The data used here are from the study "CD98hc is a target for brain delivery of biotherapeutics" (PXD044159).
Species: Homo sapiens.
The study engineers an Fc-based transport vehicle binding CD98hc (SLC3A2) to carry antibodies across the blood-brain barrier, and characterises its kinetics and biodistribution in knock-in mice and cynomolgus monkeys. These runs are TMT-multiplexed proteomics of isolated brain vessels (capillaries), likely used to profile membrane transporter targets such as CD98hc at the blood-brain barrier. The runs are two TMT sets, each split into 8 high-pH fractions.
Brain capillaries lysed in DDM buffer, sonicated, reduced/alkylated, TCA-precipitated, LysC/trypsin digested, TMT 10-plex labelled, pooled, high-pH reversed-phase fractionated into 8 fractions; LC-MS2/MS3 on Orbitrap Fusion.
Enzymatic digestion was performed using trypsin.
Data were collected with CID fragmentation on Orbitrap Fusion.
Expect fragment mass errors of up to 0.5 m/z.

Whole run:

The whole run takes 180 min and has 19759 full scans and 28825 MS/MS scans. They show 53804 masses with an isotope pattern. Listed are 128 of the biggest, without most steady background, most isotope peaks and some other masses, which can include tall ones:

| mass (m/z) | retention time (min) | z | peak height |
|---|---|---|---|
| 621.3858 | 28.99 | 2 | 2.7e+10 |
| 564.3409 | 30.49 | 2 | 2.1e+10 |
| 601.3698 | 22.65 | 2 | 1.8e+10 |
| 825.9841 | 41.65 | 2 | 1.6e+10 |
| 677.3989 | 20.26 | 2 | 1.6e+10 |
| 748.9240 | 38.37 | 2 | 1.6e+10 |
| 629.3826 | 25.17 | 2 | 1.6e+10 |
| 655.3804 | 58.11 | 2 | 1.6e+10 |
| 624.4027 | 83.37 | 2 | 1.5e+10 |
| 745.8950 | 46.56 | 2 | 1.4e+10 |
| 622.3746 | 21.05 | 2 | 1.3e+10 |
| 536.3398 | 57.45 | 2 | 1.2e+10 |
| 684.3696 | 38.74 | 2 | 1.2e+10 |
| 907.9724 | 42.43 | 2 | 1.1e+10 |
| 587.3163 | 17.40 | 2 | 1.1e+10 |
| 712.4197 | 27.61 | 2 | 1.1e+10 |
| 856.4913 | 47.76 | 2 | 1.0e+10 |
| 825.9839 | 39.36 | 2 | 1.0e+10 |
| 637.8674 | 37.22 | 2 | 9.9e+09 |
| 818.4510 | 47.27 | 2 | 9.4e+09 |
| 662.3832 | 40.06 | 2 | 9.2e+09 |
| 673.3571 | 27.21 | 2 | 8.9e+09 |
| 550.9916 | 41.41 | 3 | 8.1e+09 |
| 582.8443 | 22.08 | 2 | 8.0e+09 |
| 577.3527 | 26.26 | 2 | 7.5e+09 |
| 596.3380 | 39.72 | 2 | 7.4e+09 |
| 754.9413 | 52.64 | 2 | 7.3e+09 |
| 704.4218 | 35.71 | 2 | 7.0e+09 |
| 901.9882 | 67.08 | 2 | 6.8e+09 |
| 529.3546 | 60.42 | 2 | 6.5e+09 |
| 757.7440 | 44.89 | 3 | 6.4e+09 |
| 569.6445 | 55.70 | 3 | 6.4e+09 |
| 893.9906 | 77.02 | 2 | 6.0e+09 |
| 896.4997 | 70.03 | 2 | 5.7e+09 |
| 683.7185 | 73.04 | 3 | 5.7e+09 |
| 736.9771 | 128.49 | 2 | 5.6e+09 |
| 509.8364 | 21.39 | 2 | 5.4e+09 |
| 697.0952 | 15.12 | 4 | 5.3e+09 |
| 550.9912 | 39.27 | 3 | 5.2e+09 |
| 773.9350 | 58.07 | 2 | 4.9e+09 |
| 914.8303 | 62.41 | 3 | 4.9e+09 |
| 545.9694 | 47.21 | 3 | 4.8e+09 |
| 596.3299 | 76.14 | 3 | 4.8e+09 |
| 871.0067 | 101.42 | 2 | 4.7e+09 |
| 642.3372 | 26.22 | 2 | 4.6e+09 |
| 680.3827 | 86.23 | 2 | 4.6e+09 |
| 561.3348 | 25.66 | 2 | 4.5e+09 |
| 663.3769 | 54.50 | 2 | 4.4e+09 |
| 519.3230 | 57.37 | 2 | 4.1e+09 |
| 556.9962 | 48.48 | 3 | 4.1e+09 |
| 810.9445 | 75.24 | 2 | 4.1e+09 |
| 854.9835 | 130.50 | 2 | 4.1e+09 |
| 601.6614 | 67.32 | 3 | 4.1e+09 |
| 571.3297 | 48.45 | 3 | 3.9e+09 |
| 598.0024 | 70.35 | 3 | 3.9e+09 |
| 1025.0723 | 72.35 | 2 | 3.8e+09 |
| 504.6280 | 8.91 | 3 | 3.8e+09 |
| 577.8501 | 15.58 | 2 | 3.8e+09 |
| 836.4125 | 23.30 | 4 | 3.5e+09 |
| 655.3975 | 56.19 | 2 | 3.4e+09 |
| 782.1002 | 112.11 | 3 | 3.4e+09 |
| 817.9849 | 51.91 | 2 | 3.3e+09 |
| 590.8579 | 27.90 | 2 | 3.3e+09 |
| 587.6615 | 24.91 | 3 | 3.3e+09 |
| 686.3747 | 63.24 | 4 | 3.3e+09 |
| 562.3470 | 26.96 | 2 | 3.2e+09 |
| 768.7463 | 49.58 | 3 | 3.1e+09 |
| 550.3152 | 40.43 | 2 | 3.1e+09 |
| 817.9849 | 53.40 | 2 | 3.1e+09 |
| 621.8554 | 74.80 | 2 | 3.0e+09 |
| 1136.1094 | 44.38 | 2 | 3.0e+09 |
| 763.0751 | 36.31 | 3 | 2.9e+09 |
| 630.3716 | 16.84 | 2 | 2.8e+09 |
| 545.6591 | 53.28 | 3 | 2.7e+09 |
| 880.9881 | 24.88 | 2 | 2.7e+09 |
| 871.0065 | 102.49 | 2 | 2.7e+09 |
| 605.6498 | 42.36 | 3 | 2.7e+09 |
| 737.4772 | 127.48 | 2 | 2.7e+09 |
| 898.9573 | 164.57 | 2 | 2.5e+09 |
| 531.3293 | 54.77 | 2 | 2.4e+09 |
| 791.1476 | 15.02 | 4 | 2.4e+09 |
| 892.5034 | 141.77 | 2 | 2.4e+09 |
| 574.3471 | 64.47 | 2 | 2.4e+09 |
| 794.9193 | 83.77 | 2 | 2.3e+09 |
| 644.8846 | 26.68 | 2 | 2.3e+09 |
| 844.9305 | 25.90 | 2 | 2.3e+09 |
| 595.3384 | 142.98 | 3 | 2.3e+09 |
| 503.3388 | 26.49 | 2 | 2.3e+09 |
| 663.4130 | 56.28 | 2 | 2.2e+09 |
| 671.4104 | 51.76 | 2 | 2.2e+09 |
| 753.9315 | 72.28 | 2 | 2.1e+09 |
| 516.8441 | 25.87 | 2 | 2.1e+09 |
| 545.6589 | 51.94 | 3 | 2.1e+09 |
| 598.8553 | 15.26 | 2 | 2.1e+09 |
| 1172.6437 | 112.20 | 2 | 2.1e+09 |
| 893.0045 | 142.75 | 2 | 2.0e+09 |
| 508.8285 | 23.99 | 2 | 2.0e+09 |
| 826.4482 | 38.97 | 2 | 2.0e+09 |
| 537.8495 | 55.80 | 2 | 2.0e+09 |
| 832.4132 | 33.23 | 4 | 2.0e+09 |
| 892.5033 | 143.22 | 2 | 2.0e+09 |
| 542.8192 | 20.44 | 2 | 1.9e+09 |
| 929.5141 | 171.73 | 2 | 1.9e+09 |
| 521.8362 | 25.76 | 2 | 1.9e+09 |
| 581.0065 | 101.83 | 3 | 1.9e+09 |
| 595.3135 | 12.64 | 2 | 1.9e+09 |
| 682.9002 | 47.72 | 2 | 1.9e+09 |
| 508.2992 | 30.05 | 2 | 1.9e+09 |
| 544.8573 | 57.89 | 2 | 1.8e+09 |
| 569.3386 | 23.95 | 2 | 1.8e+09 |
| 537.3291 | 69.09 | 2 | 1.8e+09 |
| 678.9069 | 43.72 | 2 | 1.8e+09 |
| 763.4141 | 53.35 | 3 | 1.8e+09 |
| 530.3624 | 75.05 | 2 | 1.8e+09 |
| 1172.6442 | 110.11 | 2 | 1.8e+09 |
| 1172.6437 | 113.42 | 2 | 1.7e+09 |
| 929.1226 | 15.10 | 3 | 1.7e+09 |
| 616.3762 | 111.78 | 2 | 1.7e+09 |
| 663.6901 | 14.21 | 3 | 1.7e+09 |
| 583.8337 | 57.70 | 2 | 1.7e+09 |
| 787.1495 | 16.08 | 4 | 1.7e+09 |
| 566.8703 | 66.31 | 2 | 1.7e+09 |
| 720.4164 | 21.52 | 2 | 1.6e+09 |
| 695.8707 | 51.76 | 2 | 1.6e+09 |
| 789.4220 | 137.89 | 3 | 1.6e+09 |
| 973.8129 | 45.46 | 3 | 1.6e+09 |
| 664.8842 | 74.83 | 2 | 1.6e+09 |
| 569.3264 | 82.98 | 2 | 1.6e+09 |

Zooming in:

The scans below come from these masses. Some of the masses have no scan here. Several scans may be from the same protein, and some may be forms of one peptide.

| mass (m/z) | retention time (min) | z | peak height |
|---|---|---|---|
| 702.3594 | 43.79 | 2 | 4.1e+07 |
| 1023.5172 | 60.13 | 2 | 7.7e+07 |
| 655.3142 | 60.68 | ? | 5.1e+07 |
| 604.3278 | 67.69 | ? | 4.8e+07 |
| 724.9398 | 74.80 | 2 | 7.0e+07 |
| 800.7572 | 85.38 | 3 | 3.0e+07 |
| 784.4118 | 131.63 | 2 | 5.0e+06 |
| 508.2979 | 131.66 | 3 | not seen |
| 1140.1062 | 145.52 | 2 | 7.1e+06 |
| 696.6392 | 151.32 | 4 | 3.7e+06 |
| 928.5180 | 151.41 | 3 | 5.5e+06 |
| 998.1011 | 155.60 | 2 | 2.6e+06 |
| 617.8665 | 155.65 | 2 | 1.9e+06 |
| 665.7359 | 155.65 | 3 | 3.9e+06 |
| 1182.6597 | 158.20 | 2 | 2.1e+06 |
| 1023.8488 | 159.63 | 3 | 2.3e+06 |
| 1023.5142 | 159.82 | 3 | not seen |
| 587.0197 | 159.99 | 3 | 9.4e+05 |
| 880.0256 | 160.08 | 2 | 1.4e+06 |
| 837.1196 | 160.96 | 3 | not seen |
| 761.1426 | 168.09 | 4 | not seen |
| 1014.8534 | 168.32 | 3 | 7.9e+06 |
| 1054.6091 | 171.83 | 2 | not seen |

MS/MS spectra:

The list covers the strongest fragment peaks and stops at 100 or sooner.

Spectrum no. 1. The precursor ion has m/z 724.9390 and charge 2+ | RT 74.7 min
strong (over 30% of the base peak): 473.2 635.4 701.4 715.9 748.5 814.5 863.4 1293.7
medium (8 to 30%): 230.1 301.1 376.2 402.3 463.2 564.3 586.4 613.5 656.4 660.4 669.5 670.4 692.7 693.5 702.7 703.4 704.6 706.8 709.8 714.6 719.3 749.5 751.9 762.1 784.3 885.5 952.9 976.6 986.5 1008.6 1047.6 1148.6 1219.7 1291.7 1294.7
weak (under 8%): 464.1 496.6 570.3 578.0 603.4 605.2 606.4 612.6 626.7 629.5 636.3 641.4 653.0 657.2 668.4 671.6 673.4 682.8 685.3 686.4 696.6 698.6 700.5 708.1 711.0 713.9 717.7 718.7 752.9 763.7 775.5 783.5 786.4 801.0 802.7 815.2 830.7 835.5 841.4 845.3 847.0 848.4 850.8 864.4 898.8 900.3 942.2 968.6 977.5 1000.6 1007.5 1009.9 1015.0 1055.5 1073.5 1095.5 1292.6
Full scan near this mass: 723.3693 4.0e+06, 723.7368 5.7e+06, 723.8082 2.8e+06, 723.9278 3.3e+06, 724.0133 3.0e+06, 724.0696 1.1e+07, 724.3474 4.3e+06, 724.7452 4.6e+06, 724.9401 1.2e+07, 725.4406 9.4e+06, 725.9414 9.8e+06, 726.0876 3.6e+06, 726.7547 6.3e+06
Peak assignments: 376.2 y1; 463.2 y2; 564.3 y3; 635.4 y4; 748.5 y5; 863.4 y6; 976.6 y7; 1047.6 y8; 1148.6 y9; 301.1 b1; 402.3 b2; 473.2 b3; 586.4 b4; 701.4 b5; 814.5 b6; 885.5 b7; 986.5 b8; 1073.5 b9; 968.6 b8-H2O; 1055.5 b9-H2O; 673.4 a5; 786.4 a6; 715.9 prec-H2O++; 464.1 y2 13C; 636.3 y4 13C; 749.5 y5 13C; 864.4 y6 13C; 977.5 y7 13C
Rank 1: [+229.1629]-ATAIDIATSK[+229.1629]
Confidence: confident

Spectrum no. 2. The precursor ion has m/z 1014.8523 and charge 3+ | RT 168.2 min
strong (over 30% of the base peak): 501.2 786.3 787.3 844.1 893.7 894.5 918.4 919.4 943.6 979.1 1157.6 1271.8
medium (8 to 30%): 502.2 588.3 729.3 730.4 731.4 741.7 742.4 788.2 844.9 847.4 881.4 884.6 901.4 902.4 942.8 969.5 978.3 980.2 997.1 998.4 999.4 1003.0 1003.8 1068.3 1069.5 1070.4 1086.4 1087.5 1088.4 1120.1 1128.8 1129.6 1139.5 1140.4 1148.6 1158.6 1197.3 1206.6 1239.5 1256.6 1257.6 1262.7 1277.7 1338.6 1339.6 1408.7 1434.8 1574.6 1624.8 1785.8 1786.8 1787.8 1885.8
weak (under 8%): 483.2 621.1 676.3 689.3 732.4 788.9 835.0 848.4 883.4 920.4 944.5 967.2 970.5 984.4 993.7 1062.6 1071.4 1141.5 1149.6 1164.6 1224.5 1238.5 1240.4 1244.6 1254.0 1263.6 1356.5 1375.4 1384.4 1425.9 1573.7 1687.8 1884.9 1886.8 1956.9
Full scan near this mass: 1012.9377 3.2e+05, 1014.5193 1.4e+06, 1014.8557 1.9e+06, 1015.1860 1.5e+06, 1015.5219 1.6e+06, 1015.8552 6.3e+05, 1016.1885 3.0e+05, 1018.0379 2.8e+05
Peak assignments: 501.2 y4; 729.3 y6; 786.3 y7; 901.4 y8; 1087.5 y10; 1257.6 y12; 1356.5 y13; 588.3 b3; 689.3 b4; 847.4 b6; 918.4 b7; 1573.7 b13; 844.1 b14++; 1785.8 b15; 893.7 b15++; 1884.9 b16; 1157.6 b21++; 1206.6 b22++; 1271.8 b23++; 1384.4 b25++; 1434.8 b26++; 483.2 y4-H2O; 883.4 y8-H2O; 998.4 y9-H2O; 1069.5 y10-H2O; 1140.4 y11-H2O; 1239.5 y12-H2O; 1338.6 y13-H2O; 1339.6 y13-NH3; 835.0 b14-H2O++; 884.6 b15-H2O++; 969.5 b17-H2O++; 1062.6 b19-H2O++; 1120.1 b20-H2O++; 1148.6 b21-H2O++; 1197.3 b22-H2O++; 1262.7 b23-H2O++; 502.2 y4 13C; 730.4 y6 13C; 848.4 b6 13C; 902.4 y8 13C; 919.4 b7 13C; 1088.4 y10 13C; 1240.4 y12-H2O 13C; 1786.8 b15 13C
Rank 1: [+229.1629]-NMITGTAPLDGC[+57.0215]ILVVAAN[+0.9840]DGPMPQTR
Confidence: likely
Could also be: [+229.1629]-N[+0.9840]MITGTAPLDGC[+57.0215]ILVVAANDGPMPQTR (unlikely)

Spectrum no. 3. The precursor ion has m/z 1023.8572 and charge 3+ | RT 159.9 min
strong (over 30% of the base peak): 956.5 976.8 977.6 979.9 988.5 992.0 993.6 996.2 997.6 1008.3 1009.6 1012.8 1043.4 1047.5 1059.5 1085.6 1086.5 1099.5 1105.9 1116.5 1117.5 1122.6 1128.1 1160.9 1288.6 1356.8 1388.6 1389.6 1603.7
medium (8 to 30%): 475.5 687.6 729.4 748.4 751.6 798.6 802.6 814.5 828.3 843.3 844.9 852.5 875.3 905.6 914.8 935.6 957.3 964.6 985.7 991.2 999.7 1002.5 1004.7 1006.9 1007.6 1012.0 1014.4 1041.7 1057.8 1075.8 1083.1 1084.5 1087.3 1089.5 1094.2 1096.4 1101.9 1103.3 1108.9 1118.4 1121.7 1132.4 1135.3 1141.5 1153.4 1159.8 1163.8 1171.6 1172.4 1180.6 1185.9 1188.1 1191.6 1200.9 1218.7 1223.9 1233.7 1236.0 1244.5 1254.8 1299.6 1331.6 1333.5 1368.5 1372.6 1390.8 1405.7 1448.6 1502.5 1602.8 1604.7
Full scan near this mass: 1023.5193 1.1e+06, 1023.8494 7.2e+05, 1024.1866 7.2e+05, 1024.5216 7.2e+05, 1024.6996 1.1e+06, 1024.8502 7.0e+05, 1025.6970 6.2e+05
Peak assignments: 748.4 y5; 1014.4 y7; 1085.6 y8; 1331.6 y10; 1388.6 y11; 751.6 y12++; 1602.8 y13; 976.8 y17++; 729.4 b4; 828.3 b5; 956.5 b6; 1116.5 b7; 1160.9 b19++; 1448.6 b11-H2O; 1086.5 y8 13C; 1117.5 b7 13C
Rank 1: [+229.1629]-QELEVQC[+57.0215]PPGVTIGFVAEHWNLC[+57.0215]R with an M+1 precursor
Confidence: likely

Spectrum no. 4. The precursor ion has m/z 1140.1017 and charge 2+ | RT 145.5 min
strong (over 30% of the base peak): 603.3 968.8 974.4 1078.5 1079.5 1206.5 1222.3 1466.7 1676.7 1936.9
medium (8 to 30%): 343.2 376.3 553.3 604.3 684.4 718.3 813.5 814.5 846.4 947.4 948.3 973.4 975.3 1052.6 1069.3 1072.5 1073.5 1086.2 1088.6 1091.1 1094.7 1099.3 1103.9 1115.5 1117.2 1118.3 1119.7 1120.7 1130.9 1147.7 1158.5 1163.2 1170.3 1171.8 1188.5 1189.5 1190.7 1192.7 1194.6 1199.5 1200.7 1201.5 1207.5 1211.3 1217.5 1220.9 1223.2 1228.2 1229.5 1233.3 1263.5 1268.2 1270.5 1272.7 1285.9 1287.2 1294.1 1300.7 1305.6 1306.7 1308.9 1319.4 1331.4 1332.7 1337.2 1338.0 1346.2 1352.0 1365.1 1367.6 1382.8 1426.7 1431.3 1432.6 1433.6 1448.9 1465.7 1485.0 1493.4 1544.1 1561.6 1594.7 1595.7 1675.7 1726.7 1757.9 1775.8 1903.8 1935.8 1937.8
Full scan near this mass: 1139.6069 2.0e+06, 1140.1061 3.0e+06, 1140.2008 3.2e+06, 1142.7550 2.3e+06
Peak assignments: 376.3 y1; 603.3 y3; 718.3 y4; 846.4 y5; 947.4 y6; 1078.5 y7; 1207.5 y8; 1306.7 y9; 1466.7 y10; 1595.7 y11; 1726.7 y12; 1936.9 y14; 968.8 y14++; 343.2 b1; 553.3 b3; 684.4 b4; 813.5 b5; 973.4 b6; 1072.5 b7; 1332.7 b9; 1433.6 b10; 1561.6 b11; 1676.7 b12; 1775.8 b13; 1903.8 b14; 1189.5 y8-H2O; 604.3 y3 13C; 1937.8 y14 13C
Rank 1: [+229.1629]-LPLMEC[+57.0215]VQ[+0.9840]MTQDVQK[+229.1629]
Confidence: likely
Could also be: [+229.1629]-LPLMEC[+57.0215]VQMTQ[+0.9840]DVQK[+229.1629] (unlikely)

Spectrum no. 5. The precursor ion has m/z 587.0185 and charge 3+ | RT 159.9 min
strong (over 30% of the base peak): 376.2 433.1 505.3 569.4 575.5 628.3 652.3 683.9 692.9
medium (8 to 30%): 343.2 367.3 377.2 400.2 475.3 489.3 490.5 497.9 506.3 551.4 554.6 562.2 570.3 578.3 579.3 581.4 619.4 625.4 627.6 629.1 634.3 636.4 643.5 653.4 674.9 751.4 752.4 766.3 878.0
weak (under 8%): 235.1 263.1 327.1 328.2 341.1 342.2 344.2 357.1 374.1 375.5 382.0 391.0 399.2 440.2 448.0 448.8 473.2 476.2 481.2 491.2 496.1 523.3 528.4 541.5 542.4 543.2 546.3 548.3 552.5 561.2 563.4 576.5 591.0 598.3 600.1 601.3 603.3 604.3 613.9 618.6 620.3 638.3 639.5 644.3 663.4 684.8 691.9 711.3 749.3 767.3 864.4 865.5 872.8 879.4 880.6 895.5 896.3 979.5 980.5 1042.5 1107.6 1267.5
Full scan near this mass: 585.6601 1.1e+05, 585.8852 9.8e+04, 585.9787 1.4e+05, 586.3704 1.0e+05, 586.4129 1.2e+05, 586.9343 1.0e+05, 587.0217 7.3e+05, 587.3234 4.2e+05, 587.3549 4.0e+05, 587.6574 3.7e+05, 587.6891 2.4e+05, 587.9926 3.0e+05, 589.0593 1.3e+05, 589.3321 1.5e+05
Peak assignments: 376.2 y1; 505.3 y2; 652.3 y3; 895.5 y5; 343.2 b1; 440.2 b2; 638.3 b4; 751.4 b5; 433.1 b6++; 979.5 b7; 490.5 b7++; 1107.6 b8; 554.6 b8++; 628.3 b9++; 634.3 y3-H2O; 367.3 b5-H2O++; 377.2 y1 13C; 506.3 y2 13C; 639.5 b4 13C
Rank 1: [+229.1629]-LPPTLLDQFEK[+229.1629]
Confidence: confident

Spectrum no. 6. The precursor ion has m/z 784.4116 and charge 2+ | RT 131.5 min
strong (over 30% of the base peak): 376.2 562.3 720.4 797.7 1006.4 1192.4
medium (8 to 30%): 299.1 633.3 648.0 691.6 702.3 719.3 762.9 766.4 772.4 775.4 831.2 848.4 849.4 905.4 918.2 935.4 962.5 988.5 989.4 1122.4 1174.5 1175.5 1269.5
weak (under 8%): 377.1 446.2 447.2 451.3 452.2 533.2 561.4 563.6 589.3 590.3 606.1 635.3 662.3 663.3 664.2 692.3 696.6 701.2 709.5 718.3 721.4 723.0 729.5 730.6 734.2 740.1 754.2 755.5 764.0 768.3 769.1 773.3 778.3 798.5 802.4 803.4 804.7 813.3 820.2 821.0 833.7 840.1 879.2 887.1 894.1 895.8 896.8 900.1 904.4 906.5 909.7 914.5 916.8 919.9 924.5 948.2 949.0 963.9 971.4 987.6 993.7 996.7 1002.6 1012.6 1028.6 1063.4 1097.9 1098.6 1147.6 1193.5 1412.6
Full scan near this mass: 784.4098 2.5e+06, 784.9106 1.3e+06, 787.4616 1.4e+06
Peak assignments: 376.2 y1; 562.3 y2; 633.3 y3; 720.4 y4; 849.4 y5; 962.5 y6; 1122.4 y7; 1269.5 y8; 299.1 b3; 446.2 b4; 606.1 b5; 719.3 b6; 848.4 b7; 935.4 b8; 1006.4 b9; 1192.4 b10; 589.3 b5-NH3; 702.3 b6-NH3; 831.2 b7-NH3; 988.5 b9-H2O; 1174.5 b10-H2O; 1175.5 b10-NH3; 775.4 prec-H2O++; 377.1 y1 13C; 721.4 y4 13C; 1193.5 b10 13C
Rank 1: NALFC[+57.0215]LESAWK[+229.1629]
Confidence: confident

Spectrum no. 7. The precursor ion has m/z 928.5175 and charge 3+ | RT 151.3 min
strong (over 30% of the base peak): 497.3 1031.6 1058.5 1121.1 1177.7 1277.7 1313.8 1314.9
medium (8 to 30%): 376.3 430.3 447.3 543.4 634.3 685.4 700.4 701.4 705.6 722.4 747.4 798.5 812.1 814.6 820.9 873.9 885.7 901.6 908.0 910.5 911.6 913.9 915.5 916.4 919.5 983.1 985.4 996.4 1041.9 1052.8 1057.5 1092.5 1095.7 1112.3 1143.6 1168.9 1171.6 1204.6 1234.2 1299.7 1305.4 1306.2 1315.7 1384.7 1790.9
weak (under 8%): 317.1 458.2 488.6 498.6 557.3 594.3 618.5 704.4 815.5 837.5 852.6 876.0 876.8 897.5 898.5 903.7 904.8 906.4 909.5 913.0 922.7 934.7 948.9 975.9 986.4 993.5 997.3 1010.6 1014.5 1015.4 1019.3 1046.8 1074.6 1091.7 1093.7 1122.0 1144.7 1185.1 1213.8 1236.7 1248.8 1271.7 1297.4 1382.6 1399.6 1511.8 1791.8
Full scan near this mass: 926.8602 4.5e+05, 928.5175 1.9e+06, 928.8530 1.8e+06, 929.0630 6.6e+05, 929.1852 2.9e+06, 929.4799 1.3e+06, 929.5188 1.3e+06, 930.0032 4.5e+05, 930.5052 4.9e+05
Peak assignments: 376.3 y1; 447.3 y2; 594.3 y3; 722.4 y4; 837.5 y5; 993.5 y6; 497.3 y6++; 1236.7 y8; 1399.6 y9; 700.4 y9++; 820.9 y11++; 885.7 y12++; 985.4 y14++; 1041.9 y15++; 1092.5 y16++; 1121.1 y17++; 1177.7 y18++; 1234.2 y19++; 317.1 b1; 430.3 b2; 543.4 b3; 701.4 b5; 814.6 b6; 915.5 b7; 1014.5 b8; 1143.6 b9; 1271.7 b10; 1384.7 b11; 1790.9 b14; 1031.6 b16++; 1095.7 b17++; 1204.6 b19++; 704.4 y4-H2O; 1382.6 y9-NH3; 897.5 b7-H2O; 996.4 b8-H2O; 922.7 prec-H2O+++; 815.5 b6 13C; 997.3 b8-H2O 13C; 1144.7 b9 13C; 1791.8 b14 13C
Rank 1: [+229.1629]-SILGTLTVEQIYQDRDQFAK[+229.1629]
Confidence: confident

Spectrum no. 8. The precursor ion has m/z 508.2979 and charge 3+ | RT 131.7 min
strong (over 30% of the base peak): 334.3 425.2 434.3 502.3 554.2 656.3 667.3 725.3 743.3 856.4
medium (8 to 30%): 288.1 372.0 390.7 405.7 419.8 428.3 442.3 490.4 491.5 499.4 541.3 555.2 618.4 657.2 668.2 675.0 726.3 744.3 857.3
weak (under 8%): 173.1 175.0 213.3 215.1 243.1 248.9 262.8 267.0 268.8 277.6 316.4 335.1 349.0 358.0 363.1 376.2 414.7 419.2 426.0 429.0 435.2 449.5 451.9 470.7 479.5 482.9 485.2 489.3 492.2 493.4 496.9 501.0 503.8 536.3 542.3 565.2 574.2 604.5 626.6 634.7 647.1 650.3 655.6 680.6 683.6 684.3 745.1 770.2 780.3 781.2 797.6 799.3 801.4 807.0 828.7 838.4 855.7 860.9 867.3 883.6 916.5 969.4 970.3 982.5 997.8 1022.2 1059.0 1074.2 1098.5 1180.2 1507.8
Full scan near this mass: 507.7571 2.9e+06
Peak assignments: 288.1 y2; 425.2 y3; 554.2 y4; 277.6 y4++; 667.3 y5; 334.3 y5++; 780.3 y6; 390.7 y6++; 434.3 y7++; 982.5 y8; 491.5 y8++; 428.3 b2; 541.3 b3; 656.3 b4; 743.3 b5; 372.0 b5++; 856.4 b6; 969.4 b7; 485.2 b7++; 618.4 b9++; 675.0 b10++; 536.3 y4-H2O; 650.3 y5-NH3; 725.3 b5-H2O; 363.1 b5-H2O++; 838.4 b6-H2O; 419.8 b6-H2O++; 502.3 prec-H2O+++; 426.0 y3 13C; 542.3 b3 13C; 555.2 y4 13C; 657.2 b4 13C; 668.2 y5 13C; 726.3 b5-H2O 13C; 744.3 b5 13C; 781.2 y6 13C; 857.3 b6 13C; 970.3 b7 13C
Rank 1: [+229.1629]-PTIDSIIEHLR
Confidence: confident

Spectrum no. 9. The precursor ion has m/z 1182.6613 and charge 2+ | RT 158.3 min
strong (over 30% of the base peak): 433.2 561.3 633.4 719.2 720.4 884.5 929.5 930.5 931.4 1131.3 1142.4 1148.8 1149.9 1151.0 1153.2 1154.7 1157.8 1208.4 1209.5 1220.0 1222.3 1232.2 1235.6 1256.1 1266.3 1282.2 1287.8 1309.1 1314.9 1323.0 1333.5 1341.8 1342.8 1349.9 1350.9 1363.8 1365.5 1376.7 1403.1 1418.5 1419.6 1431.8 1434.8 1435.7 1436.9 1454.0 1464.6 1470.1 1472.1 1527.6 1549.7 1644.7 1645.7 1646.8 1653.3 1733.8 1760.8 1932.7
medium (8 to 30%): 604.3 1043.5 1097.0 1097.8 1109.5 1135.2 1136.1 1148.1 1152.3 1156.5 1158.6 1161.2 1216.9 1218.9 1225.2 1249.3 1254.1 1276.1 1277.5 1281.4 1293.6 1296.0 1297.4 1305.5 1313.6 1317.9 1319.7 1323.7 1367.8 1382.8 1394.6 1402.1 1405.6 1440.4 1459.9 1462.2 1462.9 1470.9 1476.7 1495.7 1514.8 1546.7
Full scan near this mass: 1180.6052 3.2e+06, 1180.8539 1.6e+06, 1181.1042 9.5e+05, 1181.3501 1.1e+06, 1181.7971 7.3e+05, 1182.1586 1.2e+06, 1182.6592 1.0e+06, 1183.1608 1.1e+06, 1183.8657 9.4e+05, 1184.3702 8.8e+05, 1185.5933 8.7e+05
Peak assignments: none made
Rank 1: none found

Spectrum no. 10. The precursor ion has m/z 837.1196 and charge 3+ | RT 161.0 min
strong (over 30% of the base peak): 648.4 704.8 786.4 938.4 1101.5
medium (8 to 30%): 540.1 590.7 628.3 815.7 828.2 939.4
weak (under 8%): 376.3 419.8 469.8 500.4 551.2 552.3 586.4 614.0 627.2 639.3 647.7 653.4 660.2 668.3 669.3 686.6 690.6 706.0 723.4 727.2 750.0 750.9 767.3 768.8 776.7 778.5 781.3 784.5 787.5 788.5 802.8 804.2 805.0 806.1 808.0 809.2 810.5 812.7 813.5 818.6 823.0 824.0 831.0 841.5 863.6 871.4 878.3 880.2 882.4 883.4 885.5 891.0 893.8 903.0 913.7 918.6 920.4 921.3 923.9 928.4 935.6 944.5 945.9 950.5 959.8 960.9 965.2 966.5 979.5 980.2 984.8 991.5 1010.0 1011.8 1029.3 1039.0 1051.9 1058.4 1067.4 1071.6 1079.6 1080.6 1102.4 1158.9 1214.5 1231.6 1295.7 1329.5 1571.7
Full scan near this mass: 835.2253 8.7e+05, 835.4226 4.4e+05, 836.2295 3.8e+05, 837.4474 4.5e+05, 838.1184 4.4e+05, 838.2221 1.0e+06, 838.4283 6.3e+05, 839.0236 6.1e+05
Peak assignments: 552.3 y4; 653.4 y5; 938.4 y8; 1101.5 y9; 1214.5 y10; 1329.5 y11; 628.3 b4; 966.5 b7; 1079.6 b8; 540.1 b8++; 590.7 b9++; 1295.7 b10; 648.4 b10++; 704.8 b11++; 1571.7 b12; 786.4 b12++; 767.3 y6-NH3; 828.2 y14-NH3++; 939.4 y8 13C; 1080.6 b8 13C; 1102.4 y9 13C
Rank 1: [+229.1629]-AQAQPIQLTDLYPGMTYTLR
Confidence: confident

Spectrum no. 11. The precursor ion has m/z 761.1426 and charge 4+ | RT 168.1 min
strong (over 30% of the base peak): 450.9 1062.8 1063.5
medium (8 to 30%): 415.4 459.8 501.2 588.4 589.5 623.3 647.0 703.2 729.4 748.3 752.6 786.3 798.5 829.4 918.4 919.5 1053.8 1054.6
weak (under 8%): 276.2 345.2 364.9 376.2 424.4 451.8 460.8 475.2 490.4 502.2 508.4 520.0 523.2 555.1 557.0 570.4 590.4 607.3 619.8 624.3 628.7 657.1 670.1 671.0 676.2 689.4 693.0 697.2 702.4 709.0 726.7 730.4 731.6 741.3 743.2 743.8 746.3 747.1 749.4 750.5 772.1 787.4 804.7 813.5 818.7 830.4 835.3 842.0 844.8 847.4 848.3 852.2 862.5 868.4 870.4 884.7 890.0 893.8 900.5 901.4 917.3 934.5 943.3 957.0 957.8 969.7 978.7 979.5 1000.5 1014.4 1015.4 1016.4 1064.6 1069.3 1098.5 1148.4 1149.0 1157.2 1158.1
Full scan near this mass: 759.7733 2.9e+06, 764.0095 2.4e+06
Peak assignments: 276.2 y2; 501.2 y4; 729.4 y6; 786.3 y7; 1062.8 y20++; 475.2 b2; 588.4 b3; 689.4 b4; 746.3 b5; 847.4 b6; 918.4 b7; 459.8 b7++; 829.4 b6-H2O; 450.9 b7-H2O++ or y8++; 502.2 y4 13C; 730.4 y6 13C; 919.5 b7 13C
Rank 1: [+229.1629]-NMITGTAPLDGC[+57.0215]ILVVAANDGPMPQTR
Confidence: confident

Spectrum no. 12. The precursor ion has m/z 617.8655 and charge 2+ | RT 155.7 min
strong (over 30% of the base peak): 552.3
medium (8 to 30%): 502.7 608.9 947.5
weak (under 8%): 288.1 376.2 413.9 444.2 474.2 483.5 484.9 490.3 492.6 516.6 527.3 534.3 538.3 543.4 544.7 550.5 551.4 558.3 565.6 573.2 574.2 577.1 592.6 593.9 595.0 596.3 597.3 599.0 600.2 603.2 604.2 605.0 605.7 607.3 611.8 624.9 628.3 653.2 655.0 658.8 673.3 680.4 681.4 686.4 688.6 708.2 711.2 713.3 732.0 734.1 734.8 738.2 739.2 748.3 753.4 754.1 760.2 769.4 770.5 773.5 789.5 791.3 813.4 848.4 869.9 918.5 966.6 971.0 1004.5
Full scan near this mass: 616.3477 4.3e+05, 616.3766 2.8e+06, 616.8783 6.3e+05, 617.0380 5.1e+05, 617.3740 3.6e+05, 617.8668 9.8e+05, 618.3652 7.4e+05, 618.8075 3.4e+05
Peak assignments: 444.2 y5; 607.3 y6; 628.3 b4; 791.3 b5; 848.4 b6; 947.5 b7; 1004.5 b8; 773.5 b5-H2O; 608.9 prec-H2O++
Rank 1: [+229.1629]-SPLTYGVGVL
Confidence: confident

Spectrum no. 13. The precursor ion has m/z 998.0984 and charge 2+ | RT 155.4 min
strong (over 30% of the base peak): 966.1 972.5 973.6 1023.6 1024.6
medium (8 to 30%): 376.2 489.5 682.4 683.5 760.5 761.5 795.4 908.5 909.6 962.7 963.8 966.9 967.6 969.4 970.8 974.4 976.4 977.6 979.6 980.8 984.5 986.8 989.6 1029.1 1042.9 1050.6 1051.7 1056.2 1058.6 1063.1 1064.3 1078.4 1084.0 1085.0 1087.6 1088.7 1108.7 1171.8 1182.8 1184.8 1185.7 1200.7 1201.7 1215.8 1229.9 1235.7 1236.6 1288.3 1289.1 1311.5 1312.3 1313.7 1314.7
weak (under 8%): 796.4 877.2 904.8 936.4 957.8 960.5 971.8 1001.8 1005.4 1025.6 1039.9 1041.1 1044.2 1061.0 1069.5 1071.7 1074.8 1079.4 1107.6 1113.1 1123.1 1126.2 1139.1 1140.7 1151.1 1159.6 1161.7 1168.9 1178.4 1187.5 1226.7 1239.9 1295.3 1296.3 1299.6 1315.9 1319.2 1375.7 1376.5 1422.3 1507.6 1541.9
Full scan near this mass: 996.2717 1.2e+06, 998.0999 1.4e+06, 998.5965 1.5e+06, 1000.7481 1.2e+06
Peak assignments: 376.2 y1; 760.5 y5; 972.5 y7; 1087.6 y8; 1200.7 y9; 1313.7 y10; 682.4 b4; 795.4 b5; 908.5 b6; 1023.6 b7; 1235.7 b9; 1069.5 y8-H2O; 796.4 b5 13C; 973.6 y7 13C; 1088.7 y8 13C; 1314.7 y10 13C
Rank 1: [+229.1629]-PQNLLLDPDTAVLK[+229.1629]
Confidence: confident

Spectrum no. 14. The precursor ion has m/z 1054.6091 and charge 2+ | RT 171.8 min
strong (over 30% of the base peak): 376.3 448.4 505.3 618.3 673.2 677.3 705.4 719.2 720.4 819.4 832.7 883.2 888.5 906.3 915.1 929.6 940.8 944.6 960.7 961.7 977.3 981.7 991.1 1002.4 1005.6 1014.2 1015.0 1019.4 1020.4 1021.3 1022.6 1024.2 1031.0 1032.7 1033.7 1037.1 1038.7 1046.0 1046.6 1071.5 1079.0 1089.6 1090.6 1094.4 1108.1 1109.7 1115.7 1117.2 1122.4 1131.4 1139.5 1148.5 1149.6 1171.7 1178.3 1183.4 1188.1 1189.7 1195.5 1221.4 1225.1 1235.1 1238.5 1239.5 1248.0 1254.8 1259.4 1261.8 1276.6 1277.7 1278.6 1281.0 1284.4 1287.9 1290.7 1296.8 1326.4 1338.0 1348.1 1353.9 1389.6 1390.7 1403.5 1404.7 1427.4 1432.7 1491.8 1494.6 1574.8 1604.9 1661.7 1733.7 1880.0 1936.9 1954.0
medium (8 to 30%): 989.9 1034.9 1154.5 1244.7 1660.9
Peak assignments: 376.3 y1; 505.3 y2; 618.3 y3; 719.2 y4; 832.7 y5; 960.7 y6; 1089.6 y7; 1660.9 y13; 448.4 b2; 705.4 b5; 819.4 b6; 906.3 b7; 1019.4 b8; 1148.5 b9; 1276.6 b10; 1389.6 b11; 1046.0 prec-H2O++; 961.7 y6 13C; 1020.4 b8 13C; 1661.7 y13 13C
Rank 1: [+229.1629]-AFSGLNSLEQLTLEK[+229.1629]
Confidence: confident

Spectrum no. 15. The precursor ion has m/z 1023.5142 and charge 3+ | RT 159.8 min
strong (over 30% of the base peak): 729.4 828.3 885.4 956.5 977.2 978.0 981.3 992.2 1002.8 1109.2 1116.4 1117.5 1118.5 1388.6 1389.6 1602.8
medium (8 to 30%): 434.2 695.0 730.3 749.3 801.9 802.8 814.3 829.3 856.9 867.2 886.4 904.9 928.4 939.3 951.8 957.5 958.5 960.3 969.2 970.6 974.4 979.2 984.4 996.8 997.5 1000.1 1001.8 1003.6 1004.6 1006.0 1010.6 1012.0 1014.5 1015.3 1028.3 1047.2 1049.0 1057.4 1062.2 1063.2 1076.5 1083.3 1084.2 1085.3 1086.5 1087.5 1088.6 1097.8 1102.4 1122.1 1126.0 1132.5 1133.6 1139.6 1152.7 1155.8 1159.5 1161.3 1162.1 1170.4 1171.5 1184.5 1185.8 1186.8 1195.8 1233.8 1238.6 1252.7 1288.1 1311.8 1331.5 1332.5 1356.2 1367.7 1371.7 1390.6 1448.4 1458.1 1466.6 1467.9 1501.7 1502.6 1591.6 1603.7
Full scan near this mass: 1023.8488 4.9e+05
Peak assignments: 885.4 y6; 1014.5 y7; 1085.3 y8; 1184.5 y9; 1331.5 y10; 1388.6 y11; 695.0 y11++; 1501.7 y12; 1602.8 y13; 801.9 y13++; 928.4 y16++; 977.2 y17++; 1170.4 y20++; 1356.2 y23++; 729.4 b4; 828.3 b5; 956.5 b6; 1116.4 b7; 1466.6 b11; 992.2 b16++; 1028.3 b17++; 1161.3 b19++; 1367.7 b10 or b22++; 730.3 b4 13C; 829.3 b5 13C; 886.4 y6 13C; 957.5 b6 13C; 1086.5 y8 13C; 1117.5 b7 13C; 1332.5 y10 13C; 1603.7 y13 13C
Rank 1: [+229.1629]-QELEVQC[+57.0215]PPGVTIGFVAEHWNLC[+57.0215]R
Confidence: confident

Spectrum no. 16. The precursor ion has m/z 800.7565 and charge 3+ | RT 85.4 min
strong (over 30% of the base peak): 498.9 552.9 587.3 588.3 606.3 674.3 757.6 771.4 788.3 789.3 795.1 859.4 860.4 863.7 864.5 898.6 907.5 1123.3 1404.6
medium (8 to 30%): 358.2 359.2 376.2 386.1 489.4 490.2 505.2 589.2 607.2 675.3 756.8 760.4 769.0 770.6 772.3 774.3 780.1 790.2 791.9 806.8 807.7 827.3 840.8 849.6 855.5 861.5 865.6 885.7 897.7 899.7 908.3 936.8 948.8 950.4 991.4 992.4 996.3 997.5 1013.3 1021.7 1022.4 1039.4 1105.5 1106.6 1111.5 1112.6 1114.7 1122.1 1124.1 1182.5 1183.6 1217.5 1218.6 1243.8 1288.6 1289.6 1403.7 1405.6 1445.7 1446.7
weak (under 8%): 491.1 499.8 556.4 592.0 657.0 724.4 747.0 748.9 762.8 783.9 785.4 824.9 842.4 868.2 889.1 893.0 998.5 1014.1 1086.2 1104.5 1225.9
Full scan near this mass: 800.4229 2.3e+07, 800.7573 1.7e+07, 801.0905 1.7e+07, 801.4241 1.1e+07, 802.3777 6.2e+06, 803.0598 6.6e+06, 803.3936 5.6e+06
Peak assignments: 376.2 y1; 490.2 y2; 587.3 y3; 674.3 y4; 788.3 y5; 859.4 y6; 498.9 y7++; 1111.5 y8; 556.4 y8++; 1182.5 y9; 592.0 y9++; 849.6 y13++; 1022.4 y16++; 358.2 b1; 505.2 b2; 606.3 b3; 992.4 b6; 1105.5 b7; 1218.6 b8; 1289.6 b9; 1404.6 b10; 771.4 b11++; 806.8 b12++; 863.7 b13++; 907.5 b14++; 842.4 y6-NH3; 889.1 y14-H2O++; 795.1 prec-H2O+++; 491.1 y2 13C; 588.3 y3 13C; 607.2 b3 13C; 675.3 y4 13C; 1106.6 b7 13C; 1405.6 b10 13C
Rank 1: [+229.1629]-QFTPC[+57.0215]Q[+0.9840]LLADHANSPNK[+229.1629]
Confidence: unlikely
Could also be: [+229.1629]-QFTPC[+57.0215]QLLADHANSPNK[+229.1629] with an M+1 precursor (unlikely); [+229.1629]-Q[+0.9840]FTPC[+57.0215]QLLADHANSPNK[+229.1629] (unlikely)

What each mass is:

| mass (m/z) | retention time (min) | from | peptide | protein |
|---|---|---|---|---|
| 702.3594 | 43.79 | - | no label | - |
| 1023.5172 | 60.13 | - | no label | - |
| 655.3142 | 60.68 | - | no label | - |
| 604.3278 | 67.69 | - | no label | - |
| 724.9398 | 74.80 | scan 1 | [+229.1629]-ATAIDIATSK[+229.1629] | HSPA12A |
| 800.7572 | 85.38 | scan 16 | [+229.1629]-QFTPC[+57.0215]Q[+0.9840]LLADHANSPNK[+229.1629] (only a guess) | HADHA, if the peptide is right |
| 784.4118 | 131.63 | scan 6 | NALFC[+57.0215]LESAWK[+229.1629] | A2M |
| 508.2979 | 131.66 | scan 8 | [+229.1629]-PTIDSIIEHLR | HSPA12A |
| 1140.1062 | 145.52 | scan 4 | [+229.1629]-LPLMEC[+57.0215]VQ[+0.9840]MTQDVQK[+229.1629] (site uncertain) | PFKP |
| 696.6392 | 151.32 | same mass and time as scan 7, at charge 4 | [+229.1629]-SILGTLTVEQIYQDRDQFAK[+229.1629] | FLOT2 |
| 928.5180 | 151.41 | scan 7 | [+229.1629]-SILGTLTVEQIYQDRDQFAK[+229.1629] | FLOT2 |
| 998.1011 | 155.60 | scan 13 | [+229.1629]-PQNLLLDPDTAVLK[+229.1629] | GSK3B |
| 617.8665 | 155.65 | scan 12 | [+229.1629]-SPLTYGVGVL | HSPA12A (or a close relative) |
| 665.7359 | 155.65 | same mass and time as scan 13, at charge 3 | [+229.1629]-PQNLLLDPDTAVLK[+229.1629] | GSK3B |
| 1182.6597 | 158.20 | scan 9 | no label | - |
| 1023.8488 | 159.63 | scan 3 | [+229.1629]-QELEVQC[+57.0215]PPGVTIGFVAEHWNLC[+57.0215]R with an M+1 precursor (uncertain) | PLSCR4, if the peptide is right |
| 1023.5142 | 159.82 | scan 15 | [+229.1629]-QELEVQC[+57.0215]PPGVTIGFVAEHWNLC[+57.0215]R | PLSCR4 |
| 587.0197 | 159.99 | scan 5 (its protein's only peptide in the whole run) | [+229.1629]-LPPTLLDQFEK[+229.1629] | DLGAP3 (rests on one peptide) |
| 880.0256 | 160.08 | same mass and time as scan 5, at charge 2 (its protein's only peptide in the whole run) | [+229.1629]-LPPTLLDQFEK[+229.1629] | DLGAP3 (rests on one peptide) |
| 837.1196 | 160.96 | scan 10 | [+229.1629]-AQAQPIQLTDLYPGMTYTLR | NFASC |
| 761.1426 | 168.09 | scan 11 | [+229.1629]-NMITGTAPLDGC[+57.0215]ILVVAANDGPMPQTR | TUFM |
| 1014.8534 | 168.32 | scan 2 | [+229.1629]-NMITGTAPLDGC[+57.0215]ILVVAAN[+0.9840]DGPMPQTR (uncertain) | TUFM, if the peptide is right |
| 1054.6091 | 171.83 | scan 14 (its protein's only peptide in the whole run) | [+229.1629]-AFSGLNSLEQLTLEK[+229.1629] | LINGO1 (rests on one peptide) |

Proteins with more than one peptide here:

- Scans 1, 8 and 12: 3 peptides of Heat shock 70 kDa protein 12A (HSPA12A, O43301). These scans cover residues 454-464, 533-542 and 655-664 of its 675 residues. 1 of the peptides could also come from a close relative.